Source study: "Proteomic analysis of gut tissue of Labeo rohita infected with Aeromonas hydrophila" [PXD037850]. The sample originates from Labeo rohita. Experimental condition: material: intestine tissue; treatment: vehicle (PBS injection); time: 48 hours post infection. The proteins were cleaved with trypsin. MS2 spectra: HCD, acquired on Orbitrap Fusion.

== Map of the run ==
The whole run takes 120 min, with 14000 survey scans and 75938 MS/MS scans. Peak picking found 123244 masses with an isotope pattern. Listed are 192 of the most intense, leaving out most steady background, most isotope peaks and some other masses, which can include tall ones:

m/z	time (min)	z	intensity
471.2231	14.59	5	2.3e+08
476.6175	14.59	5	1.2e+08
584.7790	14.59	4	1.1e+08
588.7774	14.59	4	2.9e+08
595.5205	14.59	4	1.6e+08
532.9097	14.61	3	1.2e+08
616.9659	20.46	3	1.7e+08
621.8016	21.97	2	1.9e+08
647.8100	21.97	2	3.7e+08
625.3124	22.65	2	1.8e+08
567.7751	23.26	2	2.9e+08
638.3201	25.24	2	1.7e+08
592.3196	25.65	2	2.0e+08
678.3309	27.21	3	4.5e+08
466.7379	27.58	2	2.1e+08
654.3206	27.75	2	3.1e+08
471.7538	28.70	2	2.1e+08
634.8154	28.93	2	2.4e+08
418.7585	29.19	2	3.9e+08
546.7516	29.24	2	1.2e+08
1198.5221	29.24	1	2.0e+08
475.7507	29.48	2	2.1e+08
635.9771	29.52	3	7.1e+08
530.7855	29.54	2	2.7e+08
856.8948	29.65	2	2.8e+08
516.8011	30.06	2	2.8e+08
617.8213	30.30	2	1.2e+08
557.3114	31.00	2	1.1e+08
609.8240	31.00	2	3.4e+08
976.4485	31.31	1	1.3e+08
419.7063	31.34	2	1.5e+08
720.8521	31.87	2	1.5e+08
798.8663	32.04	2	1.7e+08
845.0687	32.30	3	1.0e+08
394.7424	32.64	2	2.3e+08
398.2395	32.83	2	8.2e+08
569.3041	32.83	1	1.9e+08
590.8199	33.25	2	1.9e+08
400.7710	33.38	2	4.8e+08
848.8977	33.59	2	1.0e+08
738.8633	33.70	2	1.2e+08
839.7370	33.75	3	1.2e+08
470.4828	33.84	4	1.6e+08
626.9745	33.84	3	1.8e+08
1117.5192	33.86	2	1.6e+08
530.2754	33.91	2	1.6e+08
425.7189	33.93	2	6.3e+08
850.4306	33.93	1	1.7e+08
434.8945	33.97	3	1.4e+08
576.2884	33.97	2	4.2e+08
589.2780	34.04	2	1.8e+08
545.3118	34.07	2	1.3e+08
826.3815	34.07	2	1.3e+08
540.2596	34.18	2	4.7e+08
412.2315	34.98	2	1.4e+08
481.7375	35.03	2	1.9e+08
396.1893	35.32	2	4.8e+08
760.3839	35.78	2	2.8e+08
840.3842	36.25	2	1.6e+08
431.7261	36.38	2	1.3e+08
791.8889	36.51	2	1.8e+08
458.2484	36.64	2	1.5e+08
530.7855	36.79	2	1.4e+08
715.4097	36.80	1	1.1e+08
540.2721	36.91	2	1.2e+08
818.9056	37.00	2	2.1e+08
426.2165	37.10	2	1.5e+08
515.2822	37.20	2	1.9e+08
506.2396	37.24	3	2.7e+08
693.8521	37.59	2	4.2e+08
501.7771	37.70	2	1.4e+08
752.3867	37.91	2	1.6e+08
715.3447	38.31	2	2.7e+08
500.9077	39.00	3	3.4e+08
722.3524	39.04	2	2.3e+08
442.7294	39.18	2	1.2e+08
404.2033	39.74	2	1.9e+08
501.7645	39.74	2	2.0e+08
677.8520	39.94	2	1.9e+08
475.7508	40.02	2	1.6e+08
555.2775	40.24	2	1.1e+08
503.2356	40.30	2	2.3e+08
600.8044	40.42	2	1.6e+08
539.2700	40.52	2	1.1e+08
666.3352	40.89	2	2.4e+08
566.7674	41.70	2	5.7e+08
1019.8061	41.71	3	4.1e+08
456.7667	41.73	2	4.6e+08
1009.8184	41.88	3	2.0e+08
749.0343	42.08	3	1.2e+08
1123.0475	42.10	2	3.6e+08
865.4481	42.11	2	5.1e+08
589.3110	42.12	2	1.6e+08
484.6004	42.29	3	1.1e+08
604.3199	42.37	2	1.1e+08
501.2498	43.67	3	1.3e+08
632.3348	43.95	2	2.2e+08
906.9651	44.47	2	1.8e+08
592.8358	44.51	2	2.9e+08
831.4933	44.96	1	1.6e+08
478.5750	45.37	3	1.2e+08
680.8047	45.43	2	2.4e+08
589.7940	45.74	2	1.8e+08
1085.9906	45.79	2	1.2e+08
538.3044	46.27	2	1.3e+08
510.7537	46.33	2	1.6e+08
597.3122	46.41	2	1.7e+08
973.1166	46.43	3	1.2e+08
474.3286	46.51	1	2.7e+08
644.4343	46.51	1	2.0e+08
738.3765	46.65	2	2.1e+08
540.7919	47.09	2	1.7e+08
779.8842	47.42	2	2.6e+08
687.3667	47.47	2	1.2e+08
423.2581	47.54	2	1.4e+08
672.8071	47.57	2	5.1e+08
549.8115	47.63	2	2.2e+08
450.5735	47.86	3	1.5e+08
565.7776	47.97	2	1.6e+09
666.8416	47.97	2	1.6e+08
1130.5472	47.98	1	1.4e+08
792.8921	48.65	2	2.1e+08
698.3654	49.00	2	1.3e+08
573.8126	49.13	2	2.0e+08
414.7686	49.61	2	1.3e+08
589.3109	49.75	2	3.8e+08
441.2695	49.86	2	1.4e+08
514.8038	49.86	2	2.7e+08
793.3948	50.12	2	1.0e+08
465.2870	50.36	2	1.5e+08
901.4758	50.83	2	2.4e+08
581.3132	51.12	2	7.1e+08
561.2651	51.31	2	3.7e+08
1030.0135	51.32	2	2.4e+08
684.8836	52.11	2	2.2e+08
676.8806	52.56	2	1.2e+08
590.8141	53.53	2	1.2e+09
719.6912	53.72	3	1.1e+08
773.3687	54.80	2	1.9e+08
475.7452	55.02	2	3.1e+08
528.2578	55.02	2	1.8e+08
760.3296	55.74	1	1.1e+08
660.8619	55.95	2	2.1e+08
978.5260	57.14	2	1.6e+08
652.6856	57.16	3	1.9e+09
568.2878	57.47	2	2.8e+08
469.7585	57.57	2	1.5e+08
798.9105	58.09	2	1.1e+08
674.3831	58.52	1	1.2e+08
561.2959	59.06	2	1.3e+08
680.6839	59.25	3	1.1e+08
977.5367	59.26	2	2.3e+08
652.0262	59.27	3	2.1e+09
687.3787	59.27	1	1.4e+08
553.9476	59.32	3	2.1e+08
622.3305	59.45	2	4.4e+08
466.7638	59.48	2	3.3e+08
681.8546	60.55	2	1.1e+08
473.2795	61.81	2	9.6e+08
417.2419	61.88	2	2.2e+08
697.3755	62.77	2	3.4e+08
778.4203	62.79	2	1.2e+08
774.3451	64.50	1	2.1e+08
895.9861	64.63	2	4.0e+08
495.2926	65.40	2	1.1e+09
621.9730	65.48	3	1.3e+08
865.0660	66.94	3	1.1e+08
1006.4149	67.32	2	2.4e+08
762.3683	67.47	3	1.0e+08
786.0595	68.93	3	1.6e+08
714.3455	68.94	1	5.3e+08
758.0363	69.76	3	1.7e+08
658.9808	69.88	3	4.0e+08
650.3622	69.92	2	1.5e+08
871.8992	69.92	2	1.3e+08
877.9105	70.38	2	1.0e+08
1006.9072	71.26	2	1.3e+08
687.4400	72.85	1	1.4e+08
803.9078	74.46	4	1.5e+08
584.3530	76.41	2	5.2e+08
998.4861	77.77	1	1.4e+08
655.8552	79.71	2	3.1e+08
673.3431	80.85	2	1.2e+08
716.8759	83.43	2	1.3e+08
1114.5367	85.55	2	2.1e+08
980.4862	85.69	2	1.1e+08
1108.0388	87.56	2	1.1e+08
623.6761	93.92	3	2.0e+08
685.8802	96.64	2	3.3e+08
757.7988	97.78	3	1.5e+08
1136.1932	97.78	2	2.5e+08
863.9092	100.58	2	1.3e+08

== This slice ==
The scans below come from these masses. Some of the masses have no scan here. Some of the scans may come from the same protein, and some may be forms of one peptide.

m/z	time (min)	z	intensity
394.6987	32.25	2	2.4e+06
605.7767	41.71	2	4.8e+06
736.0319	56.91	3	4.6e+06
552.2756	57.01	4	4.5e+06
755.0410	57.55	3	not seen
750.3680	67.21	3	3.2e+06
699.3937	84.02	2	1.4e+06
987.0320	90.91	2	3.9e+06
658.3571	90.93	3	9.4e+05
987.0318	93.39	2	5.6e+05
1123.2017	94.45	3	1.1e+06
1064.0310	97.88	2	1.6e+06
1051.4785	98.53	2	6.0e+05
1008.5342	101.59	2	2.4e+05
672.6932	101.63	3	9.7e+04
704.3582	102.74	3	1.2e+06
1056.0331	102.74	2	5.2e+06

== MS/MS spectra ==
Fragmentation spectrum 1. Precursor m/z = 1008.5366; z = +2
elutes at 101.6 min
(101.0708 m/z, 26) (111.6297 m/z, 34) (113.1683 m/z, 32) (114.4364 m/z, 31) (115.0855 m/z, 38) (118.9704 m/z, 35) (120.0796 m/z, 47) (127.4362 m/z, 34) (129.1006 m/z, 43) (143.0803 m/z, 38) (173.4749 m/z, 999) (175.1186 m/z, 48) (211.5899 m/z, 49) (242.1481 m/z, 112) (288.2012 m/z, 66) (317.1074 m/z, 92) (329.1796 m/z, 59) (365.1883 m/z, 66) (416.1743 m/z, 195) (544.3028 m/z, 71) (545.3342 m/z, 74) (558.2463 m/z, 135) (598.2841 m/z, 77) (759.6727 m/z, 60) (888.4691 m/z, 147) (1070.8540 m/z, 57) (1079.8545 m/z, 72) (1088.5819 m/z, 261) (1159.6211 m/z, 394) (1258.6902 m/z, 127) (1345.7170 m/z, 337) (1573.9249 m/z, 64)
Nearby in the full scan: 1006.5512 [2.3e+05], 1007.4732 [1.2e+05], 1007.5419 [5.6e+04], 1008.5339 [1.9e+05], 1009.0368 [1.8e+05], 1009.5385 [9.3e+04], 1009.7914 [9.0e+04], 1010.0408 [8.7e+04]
Top hit: (+43.01)-VVSNDISVASIDEVSAVLR (probable, 90%)
Protein: protein O-GlcNAcase (ROHU_036697, A0A498MT67)
Assigned peaks: a1 115.0855 | b1 143.0803 | y1 175.1186 | b2 242.1481 | y2 288.2012 | internal SND 317.1074 | b3 329.1796 | internal VSND 416.1743 | y5 545.3342 | b5 558.2463 | y8 888.4691 | y10 1088.5819 | y11 1159.6211 | y12 1258.6902 | y13 1345.7170

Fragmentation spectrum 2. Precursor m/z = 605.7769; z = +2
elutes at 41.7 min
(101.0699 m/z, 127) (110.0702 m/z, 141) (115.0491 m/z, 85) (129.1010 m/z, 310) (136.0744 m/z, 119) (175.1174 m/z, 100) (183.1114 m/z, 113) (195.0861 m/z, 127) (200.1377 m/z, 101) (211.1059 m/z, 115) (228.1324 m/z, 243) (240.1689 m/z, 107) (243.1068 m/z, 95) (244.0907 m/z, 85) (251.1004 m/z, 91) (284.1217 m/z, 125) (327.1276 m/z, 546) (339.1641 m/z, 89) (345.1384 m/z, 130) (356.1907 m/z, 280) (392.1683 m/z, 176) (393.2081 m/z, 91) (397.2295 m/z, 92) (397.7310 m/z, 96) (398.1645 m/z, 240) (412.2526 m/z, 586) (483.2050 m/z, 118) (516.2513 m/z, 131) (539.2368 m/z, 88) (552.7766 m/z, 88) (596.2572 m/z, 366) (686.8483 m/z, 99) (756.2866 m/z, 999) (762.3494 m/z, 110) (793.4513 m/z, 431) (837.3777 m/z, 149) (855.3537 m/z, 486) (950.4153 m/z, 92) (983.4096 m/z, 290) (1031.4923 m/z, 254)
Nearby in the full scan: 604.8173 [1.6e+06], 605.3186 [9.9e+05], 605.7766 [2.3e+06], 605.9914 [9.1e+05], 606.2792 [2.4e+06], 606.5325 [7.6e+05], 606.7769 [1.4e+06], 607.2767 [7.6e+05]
Top hit: LNQVC(+57.02)GFGC(+57.02)R (secure, 99%)
Protein: protein O-GlcNAcase (ROHU_036697, A0A498MT67)
Assigned peaks: imm Q 101.0699 | y1 175.1174 | a2 200.1377 | b2-NH3 211.1059 | b2 228.1324 | internal NQ 243.1068 | b3-NH3 339.1641 | b3 356.1907 | y3 392.1683 | y4 539.2368 | y5 596.2572 | y6 756.2866 | y7 855.3537 | y8 983.4096

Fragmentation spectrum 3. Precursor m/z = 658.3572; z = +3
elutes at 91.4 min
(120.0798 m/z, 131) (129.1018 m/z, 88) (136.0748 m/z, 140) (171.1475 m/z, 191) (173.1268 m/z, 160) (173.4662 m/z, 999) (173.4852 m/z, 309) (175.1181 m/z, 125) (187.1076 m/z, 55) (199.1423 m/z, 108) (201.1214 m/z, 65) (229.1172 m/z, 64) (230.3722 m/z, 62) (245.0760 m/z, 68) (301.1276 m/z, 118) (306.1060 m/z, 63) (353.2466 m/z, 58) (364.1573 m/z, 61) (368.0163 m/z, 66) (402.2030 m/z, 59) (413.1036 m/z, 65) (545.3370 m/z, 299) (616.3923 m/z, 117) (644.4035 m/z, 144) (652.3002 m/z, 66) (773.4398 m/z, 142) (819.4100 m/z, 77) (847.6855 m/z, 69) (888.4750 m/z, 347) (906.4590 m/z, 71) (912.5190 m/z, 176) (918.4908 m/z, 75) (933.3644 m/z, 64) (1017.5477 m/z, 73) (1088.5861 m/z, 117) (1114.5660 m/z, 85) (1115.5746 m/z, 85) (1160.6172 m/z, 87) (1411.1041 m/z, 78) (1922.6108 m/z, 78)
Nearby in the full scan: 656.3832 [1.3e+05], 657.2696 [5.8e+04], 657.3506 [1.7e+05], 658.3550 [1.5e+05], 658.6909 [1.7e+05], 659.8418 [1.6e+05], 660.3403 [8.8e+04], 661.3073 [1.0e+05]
Against scan 1, the neutral mass is about 43.01 Da lighter. The peaks in common include that scan's y1, y5, y8 and y10. Moved by the same mass: that scan's b2 to 199.1423.
Top hit: VVSNDISVASIDEVSAVLR (probable, 90%)
Protein: protein O-GlcNAcase (ROHU_036697, A0A498MT67)
Assigned peaks: a2 171.1475 | y1 175.1181 | b2 199.1423 | y5 545.3370 | y6 644.4035 | y7 773.4398 | y8 888.4750 | y10 1088.5861

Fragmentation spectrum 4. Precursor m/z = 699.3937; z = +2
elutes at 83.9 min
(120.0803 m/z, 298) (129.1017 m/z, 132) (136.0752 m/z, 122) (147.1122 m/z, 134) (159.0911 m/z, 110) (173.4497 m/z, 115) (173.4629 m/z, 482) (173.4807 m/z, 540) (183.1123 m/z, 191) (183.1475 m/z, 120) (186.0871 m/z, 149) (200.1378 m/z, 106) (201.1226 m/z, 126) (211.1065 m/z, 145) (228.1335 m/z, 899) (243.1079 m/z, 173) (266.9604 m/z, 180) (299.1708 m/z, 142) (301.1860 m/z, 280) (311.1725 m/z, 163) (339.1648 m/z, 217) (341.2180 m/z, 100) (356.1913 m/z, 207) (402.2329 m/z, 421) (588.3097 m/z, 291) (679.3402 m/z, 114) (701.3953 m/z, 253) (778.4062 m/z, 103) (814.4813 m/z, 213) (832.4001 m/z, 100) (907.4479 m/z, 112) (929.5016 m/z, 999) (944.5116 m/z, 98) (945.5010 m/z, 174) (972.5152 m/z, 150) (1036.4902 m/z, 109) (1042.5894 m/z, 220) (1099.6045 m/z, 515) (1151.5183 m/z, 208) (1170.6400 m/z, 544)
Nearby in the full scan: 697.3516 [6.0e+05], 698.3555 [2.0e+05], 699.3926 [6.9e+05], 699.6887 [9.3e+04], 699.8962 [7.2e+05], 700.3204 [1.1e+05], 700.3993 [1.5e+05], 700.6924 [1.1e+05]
Top hit: LNAGIDILWTGPK (secure, 99%)
Protein: protein O-GlcNAcase (ROHU_036697, A0A498MT67)
Assigned peaks: y1-H2O 129.1017 | y1 147.1122 | imm W 159.0911 | internal NA 186.0871 | a2 200.1378 | b2-NH3 211.1065 | b2 228.1335 | internal NAG 243.1079 | b3 299.1708 | y3 301.1860 | b4-NH3 339.1648 | b4 356.1913 | y4 402.2329 | y5 588.3097 | y6 701.3953 | y7 814.4813 | y8 929.5016 | y9 1042.5894 | y10 1099.6045 | y11 1170.6400

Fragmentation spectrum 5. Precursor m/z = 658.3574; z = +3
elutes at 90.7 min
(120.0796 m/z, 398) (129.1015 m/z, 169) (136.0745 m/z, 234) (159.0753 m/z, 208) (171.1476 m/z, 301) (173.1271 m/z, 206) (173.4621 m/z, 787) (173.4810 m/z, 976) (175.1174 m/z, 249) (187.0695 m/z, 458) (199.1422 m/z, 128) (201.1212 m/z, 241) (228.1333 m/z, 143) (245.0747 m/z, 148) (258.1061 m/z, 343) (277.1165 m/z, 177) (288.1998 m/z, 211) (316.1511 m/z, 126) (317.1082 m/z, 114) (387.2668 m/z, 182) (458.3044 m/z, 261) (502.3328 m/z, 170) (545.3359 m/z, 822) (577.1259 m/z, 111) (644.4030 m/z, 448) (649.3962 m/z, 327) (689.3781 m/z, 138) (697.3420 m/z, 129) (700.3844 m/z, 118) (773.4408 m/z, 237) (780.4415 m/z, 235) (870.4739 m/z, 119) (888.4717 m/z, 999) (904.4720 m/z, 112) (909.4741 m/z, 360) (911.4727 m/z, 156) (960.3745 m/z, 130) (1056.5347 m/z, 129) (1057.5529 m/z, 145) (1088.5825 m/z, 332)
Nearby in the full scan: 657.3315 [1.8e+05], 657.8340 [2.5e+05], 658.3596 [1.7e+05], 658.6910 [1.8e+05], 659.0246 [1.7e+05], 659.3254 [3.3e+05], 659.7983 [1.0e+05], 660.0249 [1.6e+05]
The same precursor as scan 3. Shared peaks include scan 3's b2, y1, y5, y6, y7, y8 and y10.
Top hit: VVSNDISVASIDEVSAVLR (secure, 99%)
Protein: protein O-GlcNAcase (ROHU_036697, A0A498MT67)
Assigned peaks: a2 171.1476 | y1 175.1174 | b2 199.1422 | y2 288.1998 | internal SND 317.1082 | y3 387.2668 | y4 458.3044 | y5 545.3359 | y6 644.4030 | b7-H2O 697.3420 | y7 773.4408 | y8 888.4717 | y10 1088.5825
Looks chimeric with: GEAFEMFTLIR (2+), giving b2 187.0695 | b3 258.1061 | y4 502.3328 | y5 649.3962 | y6 780.4415 | y7 909.4741

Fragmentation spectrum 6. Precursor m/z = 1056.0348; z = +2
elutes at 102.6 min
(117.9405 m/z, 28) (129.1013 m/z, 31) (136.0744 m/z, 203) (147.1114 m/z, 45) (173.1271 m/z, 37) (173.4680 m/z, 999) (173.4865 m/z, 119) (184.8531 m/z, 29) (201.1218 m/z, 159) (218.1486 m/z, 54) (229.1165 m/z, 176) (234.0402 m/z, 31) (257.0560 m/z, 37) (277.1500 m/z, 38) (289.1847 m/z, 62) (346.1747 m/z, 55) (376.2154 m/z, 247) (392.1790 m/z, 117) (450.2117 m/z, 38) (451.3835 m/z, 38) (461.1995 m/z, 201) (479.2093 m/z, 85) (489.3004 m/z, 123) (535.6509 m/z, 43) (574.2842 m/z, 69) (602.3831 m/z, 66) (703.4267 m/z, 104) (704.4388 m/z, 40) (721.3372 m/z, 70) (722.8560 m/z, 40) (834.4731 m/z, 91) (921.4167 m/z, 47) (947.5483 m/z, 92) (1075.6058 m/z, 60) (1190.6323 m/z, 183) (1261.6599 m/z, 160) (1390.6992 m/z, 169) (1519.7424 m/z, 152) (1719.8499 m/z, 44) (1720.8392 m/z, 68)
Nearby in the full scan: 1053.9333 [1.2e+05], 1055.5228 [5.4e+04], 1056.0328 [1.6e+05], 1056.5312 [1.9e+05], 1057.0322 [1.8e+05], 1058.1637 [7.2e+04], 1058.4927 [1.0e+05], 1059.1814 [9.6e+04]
Top hit: DLYSLEEADQLMTLISAAK (secure, 99%)
Protein: protein O-GlcNAcase (ROHU_036697, A0A498MT67)
Assigned peaks: y1-H2O 129.1013 | imm Y 136.0744 | y1 147.1114 | a2 201.1218 | y2 218.1486 | b2 229.1165 | internal LY 277.1500 | y3 289.1847 | internal LMT 346.1747 | y4 376.2154 | b3 392.1790 | b4-H2O 461.1995 | b4 479.2093 | y5 489.3004 | b5-H2O 574.2842 | y6 602.3831 | y7 703.4267 | b6 721.3372 | y8 834.4731 | b8 921.4167 | y9 947.5483 | y10 1075.6058 | y11 1190.6323 | y12 1261.6599 | y13 1390.6992 | y14 1519.7424 | y16 1719.8499 | y16 M+1 1720.8392

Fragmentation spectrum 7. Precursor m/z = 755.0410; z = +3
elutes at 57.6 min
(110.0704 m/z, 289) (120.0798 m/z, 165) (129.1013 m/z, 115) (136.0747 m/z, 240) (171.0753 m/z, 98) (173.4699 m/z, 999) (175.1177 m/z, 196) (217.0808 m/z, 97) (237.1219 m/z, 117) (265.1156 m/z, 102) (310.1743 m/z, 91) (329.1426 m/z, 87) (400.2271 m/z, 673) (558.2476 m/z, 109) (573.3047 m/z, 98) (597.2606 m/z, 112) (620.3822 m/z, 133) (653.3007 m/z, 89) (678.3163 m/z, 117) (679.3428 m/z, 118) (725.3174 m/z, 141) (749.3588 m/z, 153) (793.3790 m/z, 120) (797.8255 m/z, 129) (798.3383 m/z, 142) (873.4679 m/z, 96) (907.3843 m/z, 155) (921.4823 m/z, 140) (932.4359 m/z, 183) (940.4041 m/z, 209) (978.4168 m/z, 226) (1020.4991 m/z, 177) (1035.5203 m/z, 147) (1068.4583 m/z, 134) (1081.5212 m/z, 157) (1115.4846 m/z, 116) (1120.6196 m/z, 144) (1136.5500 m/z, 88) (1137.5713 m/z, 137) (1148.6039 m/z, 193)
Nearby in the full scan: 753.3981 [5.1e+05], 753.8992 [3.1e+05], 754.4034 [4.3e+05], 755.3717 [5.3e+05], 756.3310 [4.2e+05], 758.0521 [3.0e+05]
Top hit: (+57.02)-RPPVIWDNIHANDYDPQR (uncertain, 60%) or other (uncertain, 40%)
Protein: protein O-GlcNAcase (ROHU_036697, A0A498MT67), if the peptide is right
Assigned peaks: imm H 110.0704 | imm Y 136.0747 | y1 175.1177 | y3 400.2271 | y9++ 558.2476 | b5 620.3822 | y5 678.3163 | precursor-NH3+++ 749.3588 | b13++ 793.3790 | y7 907.3843 | b7 921.4823 | b15++ 932.4359 | y8 978.4168 | b8 1035.5203 | y9 1115.4846 | a9 1120.6196 | b9 1148.6039

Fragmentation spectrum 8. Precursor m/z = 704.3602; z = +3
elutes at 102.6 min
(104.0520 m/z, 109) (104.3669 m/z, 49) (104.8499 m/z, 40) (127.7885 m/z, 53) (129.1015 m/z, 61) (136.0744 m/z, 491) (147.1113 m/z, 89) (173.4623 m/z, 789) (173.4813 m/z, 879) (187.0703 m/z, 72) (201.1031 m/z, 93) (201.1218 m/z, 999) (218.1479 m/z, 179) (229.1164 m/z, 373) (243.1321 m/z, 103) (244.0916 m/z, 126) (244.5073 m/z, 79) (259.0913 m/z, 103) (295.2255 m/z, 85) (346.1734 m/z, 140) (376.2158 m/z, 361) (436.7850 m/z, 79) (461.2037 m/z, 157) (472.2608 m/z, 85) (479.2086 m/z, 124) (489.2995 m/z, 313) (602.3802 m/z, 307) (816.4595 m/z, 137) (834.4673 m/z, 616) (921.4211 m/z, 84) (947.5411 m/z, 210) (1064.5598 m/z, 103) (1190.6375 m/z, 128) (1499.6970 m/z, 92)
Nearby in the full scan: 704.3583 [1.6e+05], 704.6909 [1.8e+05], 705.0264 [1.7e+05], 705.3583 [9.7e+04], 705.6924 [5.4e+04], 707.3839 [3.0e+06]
Same neutral mass as scan 6, at another charge and at about the same time. Recurring here: scan 6's b4, y1, y2, y4, y5, y6, y8 and y11.
Top hit: DLYSLEEADQLMTLISAAK (secure, 99%)
Protein: protein O-GlcNAcase (ROHU_036697, A0A498MT67)
Assigned peaks: imm M 104.0520 | y1-H2O 129.1015 | imm Y 136.0744 | y1 147.1113 | internal AD 187.0703 | a2 201.1218 | y2 218.1479 | b2 229.1164 | internal LE 243.1321 | internal DQ 244.0916 | internal EE 259.0913 | internal LMT 346.1734 | y4 376.2158 | b4-H2O 461.2037 | b4 479.2086 | y5 489.2995 | y6 602.3802 | y8-H2O 816.4595 | y8 834.4673 | y11 1190.6375

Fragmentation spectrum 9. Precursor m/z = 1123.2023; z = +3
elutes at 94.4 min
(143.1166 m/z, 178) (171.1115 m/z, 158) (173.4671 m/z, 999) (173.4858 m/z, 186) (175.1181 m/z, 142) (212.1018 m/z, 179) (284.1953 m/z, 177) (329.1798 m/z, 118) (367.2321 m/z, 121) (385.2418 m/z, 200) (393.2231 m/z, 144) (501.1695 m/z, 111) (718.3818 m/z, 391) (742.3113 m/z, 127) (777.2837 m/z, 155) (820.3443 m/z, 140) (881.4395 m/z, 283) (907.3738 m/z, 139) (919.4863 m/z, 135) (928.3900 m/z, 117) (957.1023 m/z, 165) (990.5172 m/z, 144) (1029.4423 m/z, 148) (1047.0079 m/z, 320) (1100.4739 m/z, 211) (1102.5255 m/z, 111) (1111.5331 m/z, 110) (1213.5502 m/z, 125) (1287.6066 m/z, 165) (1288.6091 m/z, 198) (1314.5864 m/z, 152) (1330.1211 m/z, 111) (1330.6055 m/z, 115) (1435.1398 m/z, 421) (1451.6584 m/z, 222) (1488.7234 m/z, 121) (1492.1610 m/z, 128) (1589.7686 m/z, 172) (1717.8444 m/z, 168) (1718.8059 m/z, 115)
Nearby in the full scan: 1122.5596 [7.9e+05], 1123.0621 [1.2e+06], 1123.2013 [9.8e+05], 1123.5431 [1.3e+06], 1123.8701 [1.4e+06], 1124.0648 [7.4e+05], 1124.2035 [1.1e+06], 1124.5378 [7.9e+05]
Top hit: GILTNPNC(+57.02)EFEPNFVAIHTLATWC(+57.02)SYGQK (probable, 90%)
Protein: protein O-GlcNAcase (ROHU_036697, A0A498MT67)
Assigned peaks: a2 143.1166 | b2 171.1115 | b3 284.1953 | internal LTN 329.1798 | b4-H2O 367.2321 | b4 385.2418 | internal PNC(+57.02)E 501.1695 | y6 742.3113 | internal PNC(+57.02)EFE 777.2837 | y7 928.3900 | y8 1029.4423 | y18++ 1047.0079 | y9 1100.4739 | y19-H2O++ 1102.5255 | y19++ 1111.5331 | y10 1213.5502 | y24++ 1435.1398 | y12 1451.6584 | y25++ 1492.1610

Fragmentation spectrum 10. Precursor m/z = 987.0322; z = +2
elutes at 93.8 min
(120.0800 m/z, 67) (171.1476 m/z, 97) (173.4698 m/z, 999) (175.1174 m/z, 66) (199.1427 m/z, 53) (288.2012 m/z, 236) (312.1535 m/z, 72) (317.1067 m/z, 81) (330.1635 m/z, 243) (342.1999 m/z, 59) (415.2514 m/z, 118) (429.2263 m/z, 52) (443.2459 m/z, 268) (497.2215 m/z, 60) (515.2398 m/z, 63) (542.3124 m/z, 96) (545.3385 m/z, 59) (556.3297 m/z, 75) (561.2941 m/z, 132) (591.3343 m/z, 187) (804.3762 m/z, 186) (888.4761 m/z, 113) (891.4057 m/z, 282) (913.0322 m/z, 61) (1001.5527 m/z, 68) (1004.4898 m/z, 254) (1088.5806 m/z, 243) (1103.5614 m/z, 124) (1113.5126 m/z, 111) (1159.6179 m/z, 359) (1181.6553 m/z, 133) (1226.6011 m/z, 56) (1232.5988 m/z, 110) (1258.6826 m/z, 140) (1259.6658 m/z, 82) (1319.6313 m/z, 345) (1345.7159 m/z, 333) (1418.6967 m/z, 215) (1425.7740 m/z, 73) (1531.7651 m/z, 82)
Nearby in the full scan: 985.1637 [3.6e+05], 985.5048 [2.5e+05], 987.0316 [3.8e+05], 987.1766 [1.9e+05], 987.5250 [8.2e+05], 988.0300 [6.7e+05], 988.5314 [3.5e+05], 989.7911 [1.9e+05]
The same neutral mass as scan 3, in a different charge state, but 2 min later. The peaks in common include scan 3's b2, y1, y5, y8 and y10.
Top hit: VVSNDISVASIDEVSAVLR (secure, 99%)
Protein: protein O-GlcNAcase (ROHU_036697, A0A498MT67)
Assigned peaks: a2 171.1476 | y1 175.1174 | b2 199.1427 | y2 288.2012 | internal SND 317.1067 | b5-H2O 497.2215 | b5 515.2398 | y5 545.3385 | y8 888.4761 | y9 1001.5527 | y10 1088.5806 | y11 1159.6179 | y12 1258.6826 | y13 1345.7159
Looks chimeric with: LTDIIVSEVLSGADGTDIR (2+), giving b3 330.1635 | b4 443.2459 | b5 556.3297 | y5 561.2941 | y8 804.3762 | y9 891.4057 | y10 1004.4898 | y11 1103.5614 | y12 1232.5988 | y13 1319.6313 | y14 1418.6967

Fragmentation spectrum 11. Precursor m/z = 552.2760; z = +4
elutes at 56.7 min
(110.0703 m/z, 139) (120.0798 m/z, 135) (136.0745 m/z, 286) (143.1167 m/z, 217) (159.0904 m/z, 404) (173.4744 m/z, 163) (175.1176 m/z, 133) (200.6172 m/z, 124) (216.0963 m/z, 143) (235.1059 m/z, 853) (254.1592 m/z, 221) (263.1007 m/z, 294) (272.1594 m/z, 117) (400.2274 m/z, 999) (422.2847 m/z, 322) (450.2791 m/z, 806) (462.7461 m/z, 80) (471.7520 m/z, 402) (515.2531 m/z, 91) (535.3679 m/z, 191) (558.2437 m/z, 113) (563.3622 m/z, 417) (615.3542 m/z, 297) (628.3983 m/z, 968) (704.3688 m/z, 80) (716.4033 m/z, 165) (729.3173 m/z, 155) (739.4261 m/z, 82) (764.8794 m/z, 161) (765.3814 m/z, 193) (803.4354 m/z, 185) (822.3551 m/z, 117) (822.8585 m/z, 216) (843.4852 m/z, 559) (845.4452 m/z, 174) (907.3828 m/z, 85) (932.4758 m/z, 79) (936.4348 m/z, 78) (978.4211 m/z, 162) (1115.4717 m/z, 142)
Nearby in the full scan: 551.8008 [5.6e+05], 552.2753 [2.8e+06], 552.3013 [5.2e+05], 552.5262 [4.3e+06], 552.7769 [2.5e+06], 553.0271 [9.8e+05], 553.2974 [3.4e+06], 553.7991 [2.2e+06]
Top hit: RPPVIWDNIHANDYDPQR (secure, 99%)
Protein: protein O-GlcNAcase (ROHU_036697, A0A498MT67)
Assigned peaks: imm H 110.0703 | imm Y 136.0745 | imm W 159.0904 | y1 175.1176 | y3++ 200.6172 | b2 254.1592 | y3 400.2274 | a4 422.2847 | b4 450.2791 | y4 515.2531 | a5 535.3679 | y9++ 558.2437 | b5 563.3622 | y12++ 729.3173 | b13++ 764.8794 | b13++ M+1 765.3814 | y13++ 822.3551 | y13++ M+1 822.8585 | y7 907.3828 | y8 978.4211 | y9 1115.4717

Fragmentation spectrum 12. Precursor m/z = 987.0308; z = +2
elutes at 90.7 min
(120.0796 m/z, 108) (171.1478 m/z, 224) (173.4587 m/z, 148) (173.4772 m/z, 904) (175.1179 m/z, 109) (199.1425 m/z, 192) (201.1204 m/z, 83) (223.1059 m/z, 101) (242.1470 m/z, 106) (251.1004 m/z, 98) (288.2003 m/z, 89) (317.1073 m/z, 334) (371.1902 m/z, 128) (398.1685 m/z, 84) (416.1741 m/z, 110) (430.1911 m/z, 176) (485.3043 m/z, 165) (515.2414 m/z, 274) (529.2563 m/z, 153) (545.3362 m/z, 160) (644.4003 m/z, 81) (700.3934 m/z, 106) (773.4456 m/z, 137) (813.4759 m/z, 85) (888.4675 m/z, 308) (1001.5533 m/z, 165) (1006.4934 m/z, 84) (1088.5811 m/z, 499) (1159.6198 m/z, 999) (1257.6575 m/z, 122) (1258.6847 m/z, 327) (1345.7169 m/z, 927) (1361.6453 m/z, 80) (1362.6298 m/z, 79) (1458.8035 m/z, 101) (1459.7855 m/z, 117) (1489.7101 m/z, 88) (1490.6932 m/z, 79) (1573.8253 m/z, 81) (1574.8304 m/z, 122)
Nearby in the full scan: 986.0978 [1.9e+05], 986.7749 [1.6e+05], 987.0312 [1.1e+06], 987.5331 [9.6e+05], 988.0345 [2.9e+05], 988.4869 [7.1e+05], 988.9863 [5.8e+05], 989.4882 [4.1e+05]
The same neutral mass as scan 3, at another charge. The peaks in common include that scan's b2, y1, y5, y6, y7, y8 and y10.
Top hit: VVSNDISVASIDEVSAVLR (secure, 99%)
Protein: protein O-GlcNAcase (ROHU_036697, A0A498MT67)
Assigned peaks: a2 171.1478 | y1 175.1179 | b2 199.1425 | internal IS 201.1204 | y2 288.2003 | internal SND 317.1073 | internal VSND 416.1741 | internal SNDI 430.1911 | b5 515.2414 | y5 545.3362 | y6 644.4003 | y7 773.4456 | y8 888.4675 | y9 1001.5533 | y10 1088.5811 | y11 1159.6198 | y12 1258.6847 | y13 1345.7169 | y14 1458.8035 | y15 1573.8253 | y15 M+1 1574.8304

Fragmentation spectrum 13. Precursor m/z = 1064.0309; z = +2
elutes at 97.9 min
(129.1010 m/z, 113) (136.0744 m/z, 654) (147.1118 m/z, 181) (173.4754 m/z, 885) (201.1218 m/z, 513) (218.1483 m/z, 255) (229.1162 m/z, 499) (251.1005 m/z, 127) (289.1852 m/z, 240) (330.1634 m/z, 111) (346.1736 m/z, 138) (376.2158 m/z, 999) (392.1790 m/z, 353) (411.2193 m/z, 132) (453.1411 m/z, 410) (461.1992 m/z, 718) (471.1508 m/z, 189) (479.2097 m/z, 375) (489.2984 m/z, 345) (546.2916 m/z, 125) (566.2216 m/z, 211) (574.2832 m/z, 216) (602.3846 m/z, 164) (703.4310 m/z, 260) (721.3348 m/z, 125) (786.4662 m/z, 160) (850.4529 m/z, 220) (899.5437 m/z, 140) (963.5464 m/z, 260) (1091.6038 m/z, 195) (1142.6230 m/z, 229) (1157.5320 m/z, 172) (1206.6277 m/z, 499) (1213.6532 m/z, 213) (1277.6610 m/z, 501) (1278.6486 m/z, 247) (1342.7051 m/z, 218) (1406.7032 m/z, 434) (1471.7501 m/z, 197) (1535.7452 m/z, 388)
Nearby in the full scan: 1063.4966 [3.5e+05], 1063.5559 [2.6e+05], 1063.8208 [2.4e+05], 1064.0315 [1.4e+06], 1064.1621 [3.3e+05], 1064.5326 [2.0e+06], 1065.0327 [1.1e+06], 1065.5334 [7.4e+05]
Relative to scan 8, this peptide measures about 15.99 Da heavier. Shared peaks include that scan's b2, b4, y1, y2, y4, y5 and y6. Shifted by that mass: scan 8's y11 to 1206.6277.
Top hit: DLYSLEEADQLM(+15.99)TLISAAK (secure, 99%)
Protein: protein O-GlcNAcase (ROHU_036697, A0A498MT67)
Assigned peaks: y1-H2O 129.1010 | imm Y 136.0744 | y1 147.1118 | a2 201.1218 | y2 218.1483 | b2 229.1162 | internal YS 251.1005 | y3 289.1852 | internal SLE 330.1634 | y4 376.2158 | b3 392.1790 | b4-H2O 461.1992 | b4 479.2097 | y5 489.2984 | b5-H2O 574.2832 | y6 602.3846 | y7 703.4310 | b6 721.3348 | y8-CH4SO 786.4662 | y9-CH4SO 899.5437 | y9 963.5464 | y10 1091.6038 | y11 1206.6277 | y12 1277.6610 | y13-CH4SO 1342.7051 | y13 1406.7032 | y14-CH4SO 1471.7501 | y14 1535.7452

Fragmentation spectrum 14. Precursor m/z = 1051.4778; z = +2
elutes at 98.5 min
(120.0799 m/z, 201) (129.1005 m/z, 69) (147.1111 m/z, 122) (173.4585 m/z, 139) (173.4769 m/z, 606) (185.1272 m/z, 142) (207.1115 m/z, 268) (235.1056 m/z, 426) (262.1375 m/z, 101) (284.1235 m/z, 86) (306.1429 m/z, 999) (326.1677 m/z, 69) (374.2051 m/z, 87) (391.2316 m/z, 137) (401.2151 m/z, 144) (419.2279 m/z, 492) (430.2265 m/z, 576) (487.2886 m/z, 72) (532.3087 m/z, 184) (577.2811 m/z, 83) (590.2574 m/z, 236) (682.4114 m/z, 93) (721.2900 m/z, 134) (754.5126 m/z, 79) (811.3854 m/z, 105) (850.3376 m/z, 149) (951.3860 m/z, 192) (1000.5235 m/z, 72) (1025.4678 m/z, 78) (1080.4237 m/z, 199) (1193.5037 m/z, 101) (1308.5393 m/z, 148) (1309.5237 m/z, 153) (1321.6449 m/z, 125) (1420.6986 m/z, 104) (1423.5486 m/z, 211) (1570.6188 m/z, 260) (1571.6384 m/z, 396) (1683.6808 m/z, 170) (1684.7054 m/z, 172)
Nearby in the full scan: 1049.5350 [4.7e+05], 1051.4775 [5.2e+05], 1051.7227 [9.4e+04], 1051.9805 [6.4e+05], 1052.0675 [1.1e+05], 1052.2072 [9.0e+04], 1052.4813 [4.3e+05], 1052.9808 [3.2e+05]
Top hit: SFALLFDDIETEMC(+57.02)PADK (secure, 99%)
Protein: protein O-GlcNAcase (ROHU_036697, A0A498MT67)
Assigned peaks: imm F 120.0799 | y1-H2O 129.1005 | y1 147.1111 | internal AL 185.1272 | a2 207.1115 | b2 235.1056 | y2 262.1375 | internal PAD 284.1235 | b3 306.1429 | a4 391.2316 | b4-H2O 401.2151 | b4 419.2279 | y4 430.2265 | b5 532.3087 | y5 590.2574 | y6 721.2900 | y7 850.3376 | y8 951.3860 | y9 1080.4237 | y10 1193.5037 | y11 1308.5393 | y12 1423.5486 | y13 1570.6188 | y14 1683.6808

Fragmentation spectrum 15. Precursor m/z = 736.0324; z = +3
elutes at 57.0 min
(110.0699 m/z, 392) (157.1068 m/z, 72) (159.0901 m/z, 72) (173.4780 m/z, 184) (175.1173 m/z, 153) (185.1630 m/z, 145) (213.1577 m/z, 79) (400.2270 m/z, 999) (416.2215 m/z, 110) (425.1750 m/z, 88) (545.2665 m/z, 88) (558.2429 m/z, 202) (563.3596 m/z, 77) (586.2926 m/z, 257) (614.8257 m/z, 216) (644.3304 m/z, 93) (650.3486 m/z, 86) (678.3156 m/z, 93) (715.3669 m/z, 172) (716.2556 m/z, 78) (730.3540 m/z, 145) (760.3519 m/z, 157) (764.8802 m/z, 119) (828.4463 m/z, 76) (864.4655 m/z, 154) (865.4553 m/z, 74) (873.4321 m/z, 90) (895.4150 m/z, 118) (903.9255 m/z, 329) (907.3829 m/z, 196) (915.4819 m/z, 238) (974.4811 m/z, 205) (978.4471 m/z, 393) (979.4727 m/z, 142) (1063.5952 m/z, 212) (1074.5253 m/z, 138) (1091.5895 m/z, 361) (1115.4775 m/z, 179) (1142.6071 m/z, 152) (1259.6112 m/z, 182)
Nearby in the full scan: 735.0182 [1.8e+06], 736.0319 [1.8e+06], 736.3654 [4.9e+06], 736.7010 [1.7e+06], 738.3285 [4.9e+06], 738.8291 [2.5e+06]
Same neutral mass as scan 11, at another charge and at about the same time. The peaks in common include scan 11's b5, b13++, y1, y3, y7, y9 and y9++.
Top hit: RPPVIWDNIHANDYDPQR (probable, 90%)
Protein: protein O-GlcNAcase (ROHU_036697, A0A498MT67)
Assigned peaks: imm H 110.0699 | y1-H2O 157.1068 | imm W 159.0901 | y1 175.1173 | internal VI-CO 185.1630 | internal VI 213.1577 | y3 400.2270 | y9++ 558.2429 | b5 563.3596 | b10++ 614.8257 | b11++ 650.3486 | y5 678.3156 | precursor-NH3+++ 730.3540 | b13++ 764.8802 | b7 864.4655 | b15-NH3++ 895.4150 | b15++ 903.9255 | y7 907.3829 | a9 1063.5952 | b9 1091.5895 | y9 1115.4775
Looks chimeric with: EAGAGGLSIAVEGPSR (2+), giving y4 416.2215 | y5 545.2665 | y6 644.3304 | y7 715.3669 | y8 828.4463 | y9 915.4819 | y12 1142.6071

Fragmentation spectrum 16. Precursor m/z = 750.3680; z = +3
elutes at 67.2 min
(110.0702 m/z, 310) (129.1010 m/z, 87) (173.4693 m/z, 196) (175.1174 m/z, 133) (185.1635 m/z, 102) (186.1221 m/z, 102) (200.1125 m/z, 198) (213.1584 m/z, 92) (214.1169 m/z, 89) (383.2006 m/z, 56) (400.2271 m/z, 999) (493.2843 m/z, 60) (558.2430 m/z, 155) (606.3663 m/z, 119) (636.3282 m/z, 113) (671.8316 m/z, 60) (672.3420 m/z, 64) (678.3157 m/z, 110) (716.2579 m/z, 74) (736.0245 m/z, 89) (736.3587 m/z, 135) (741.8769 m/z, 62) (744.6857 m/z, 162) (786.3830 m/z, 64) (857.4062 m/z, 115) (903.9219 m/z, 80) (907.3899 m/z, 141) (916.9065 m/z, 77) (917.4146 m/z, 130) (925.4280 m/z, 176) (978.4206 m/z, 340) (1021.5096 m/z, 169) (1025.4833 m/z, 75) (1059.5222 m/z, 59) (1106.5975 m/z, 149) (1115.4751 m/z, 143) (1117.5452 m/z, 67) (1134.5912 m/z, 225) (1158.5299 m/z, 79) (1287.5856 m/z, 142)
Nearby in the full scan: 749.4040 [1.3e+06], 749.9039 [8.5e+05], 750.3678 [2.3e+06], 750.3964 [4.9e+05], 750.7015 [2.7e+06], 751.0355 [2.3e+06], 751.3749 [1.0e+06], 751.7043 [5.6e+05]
Against scan 15, the neutral mass is about 43.01 Da heavier. The peaks in common include that scan's y1, y3, y5, y7, y9 and y9++. Moved by the same mass, divided by the ion's charge: that scan's b5 to 606.3663, b9 to 1134.5912, b10++ to 636.3282, b13++ to 786.3830, b15++ to 925.4280.
Top hit: (+43.01)-RPPVIWDNIHANDYDPQR (probable, 85%) or other (outside chance, 15%)
Protein: protein O-GlcNAcase (ROHU_036697, A0A498MT67)
Assigned peaks: imm H 110.0702 | y1 175.1174 | internal VI-CO 185.1635 | b1 200.1125 | internal VI 213.1584 | y3-NH3 383.2006 | y3 400.2271 | b4 493.2843 | y9++ 558.2430 | b5 606.3663 | b10++ 636.3282 | y5 678.3157 | precursor-NH3+++ 744.6857 | b13++ 786.3830 | y7 907.3899 | b15-NH3++ 916.9065 | b15-NH3++ M+1 917.4146 | b15++ 925.4280 | y8 978.4206 | b8 1021.5096 | y17++ 1025.4833 | a9 1106.5975 | y9 1115.4751 | b9 1134.5912

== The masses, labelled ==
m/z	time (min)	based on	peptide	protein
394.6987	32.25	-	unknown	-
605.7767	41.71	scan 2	LNQVC(+57.02)GFGC(+57.02)R	protein O-GlcNAcase (A0A498MT67)
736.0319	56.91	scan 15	RPPVIWDNIHANDYDPQR	protein O-GlcNAcase (A0A498MT67)
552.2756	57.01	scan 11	RPPVIWDNIHANDYDPQR	protein O-GlcNAcase (A0A498MT67)
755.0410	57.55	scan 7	(+57.02)-RPPVIWDNIHANDYDPQR (uncertain)	protein O-GlcNAcase (A0A498MT67), if the peptide is right
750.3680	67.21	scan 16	(+43.01)-RPPVIWDNIHANDYDPQR	protein O-GlcNAcase (A0A498MT67)
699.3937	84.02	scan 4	LNAGIDILWTGPK	protein O-GlcNAcase (A0A498MT67)
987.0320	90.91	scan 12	VVSNDISVASIDEVSAVLR	protein O-GlcNAcase (A0A498MT67)
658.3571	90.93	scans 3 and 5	VVSNDISVASIDEVSAVLR	protein O-GlcNAcase (A0A498MT67)
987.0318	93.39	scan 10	VVSNDISVASIDEVSAVLR	protein O-GlcNAcase (A0A498MT67)
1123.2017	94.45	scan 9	GILTNPNC(+57.02)EFEPNFVAIHTLATWC(+57.02)SYGQK	protein O-GlcNAcase (A0A498MT67)
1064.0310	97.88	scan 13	DLYSLEEADQLM(+15.99)TLISAAK	protein O-GlcNAcase (A0A498MT67)
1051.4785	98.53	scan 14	SFALLFDDIETEMC(+57.02)PADK	protein O-GlcNAcase (A0A498MT67)
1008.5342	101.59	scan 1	(+43.01)-VVSNDISVASIDEVSAVLR	protein O-GlcNAcase (A0A498MT67)
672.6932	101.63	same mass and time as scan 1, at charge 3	(+43.01)-VVSNDISVASIDEVSAVLR	protein O-GlcNAcase (A0A498MT67)
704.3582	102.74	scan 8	DLYSLEEADQLMTLISAAK	protein O-GlcNAcase (A0A498MT67)
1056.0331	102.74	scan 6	DLYSLEEADQLMTLISAAK	protein O-GlcNAcase (A0A498MT67)

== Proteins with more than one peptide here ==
- Scans 1, 2, 3, 4, 5, 6, 8, 9, 10, 11, 12, 13, 14, 15 and 16: 7 peptides of protein O-GlcNAcase (ROHU_036697, A0A498MT67). These scans cover residues 1066-1084, 1115-1142, 1198-1247 and 1266-1294 of its 1686 residues. Scan 7 may belong here too.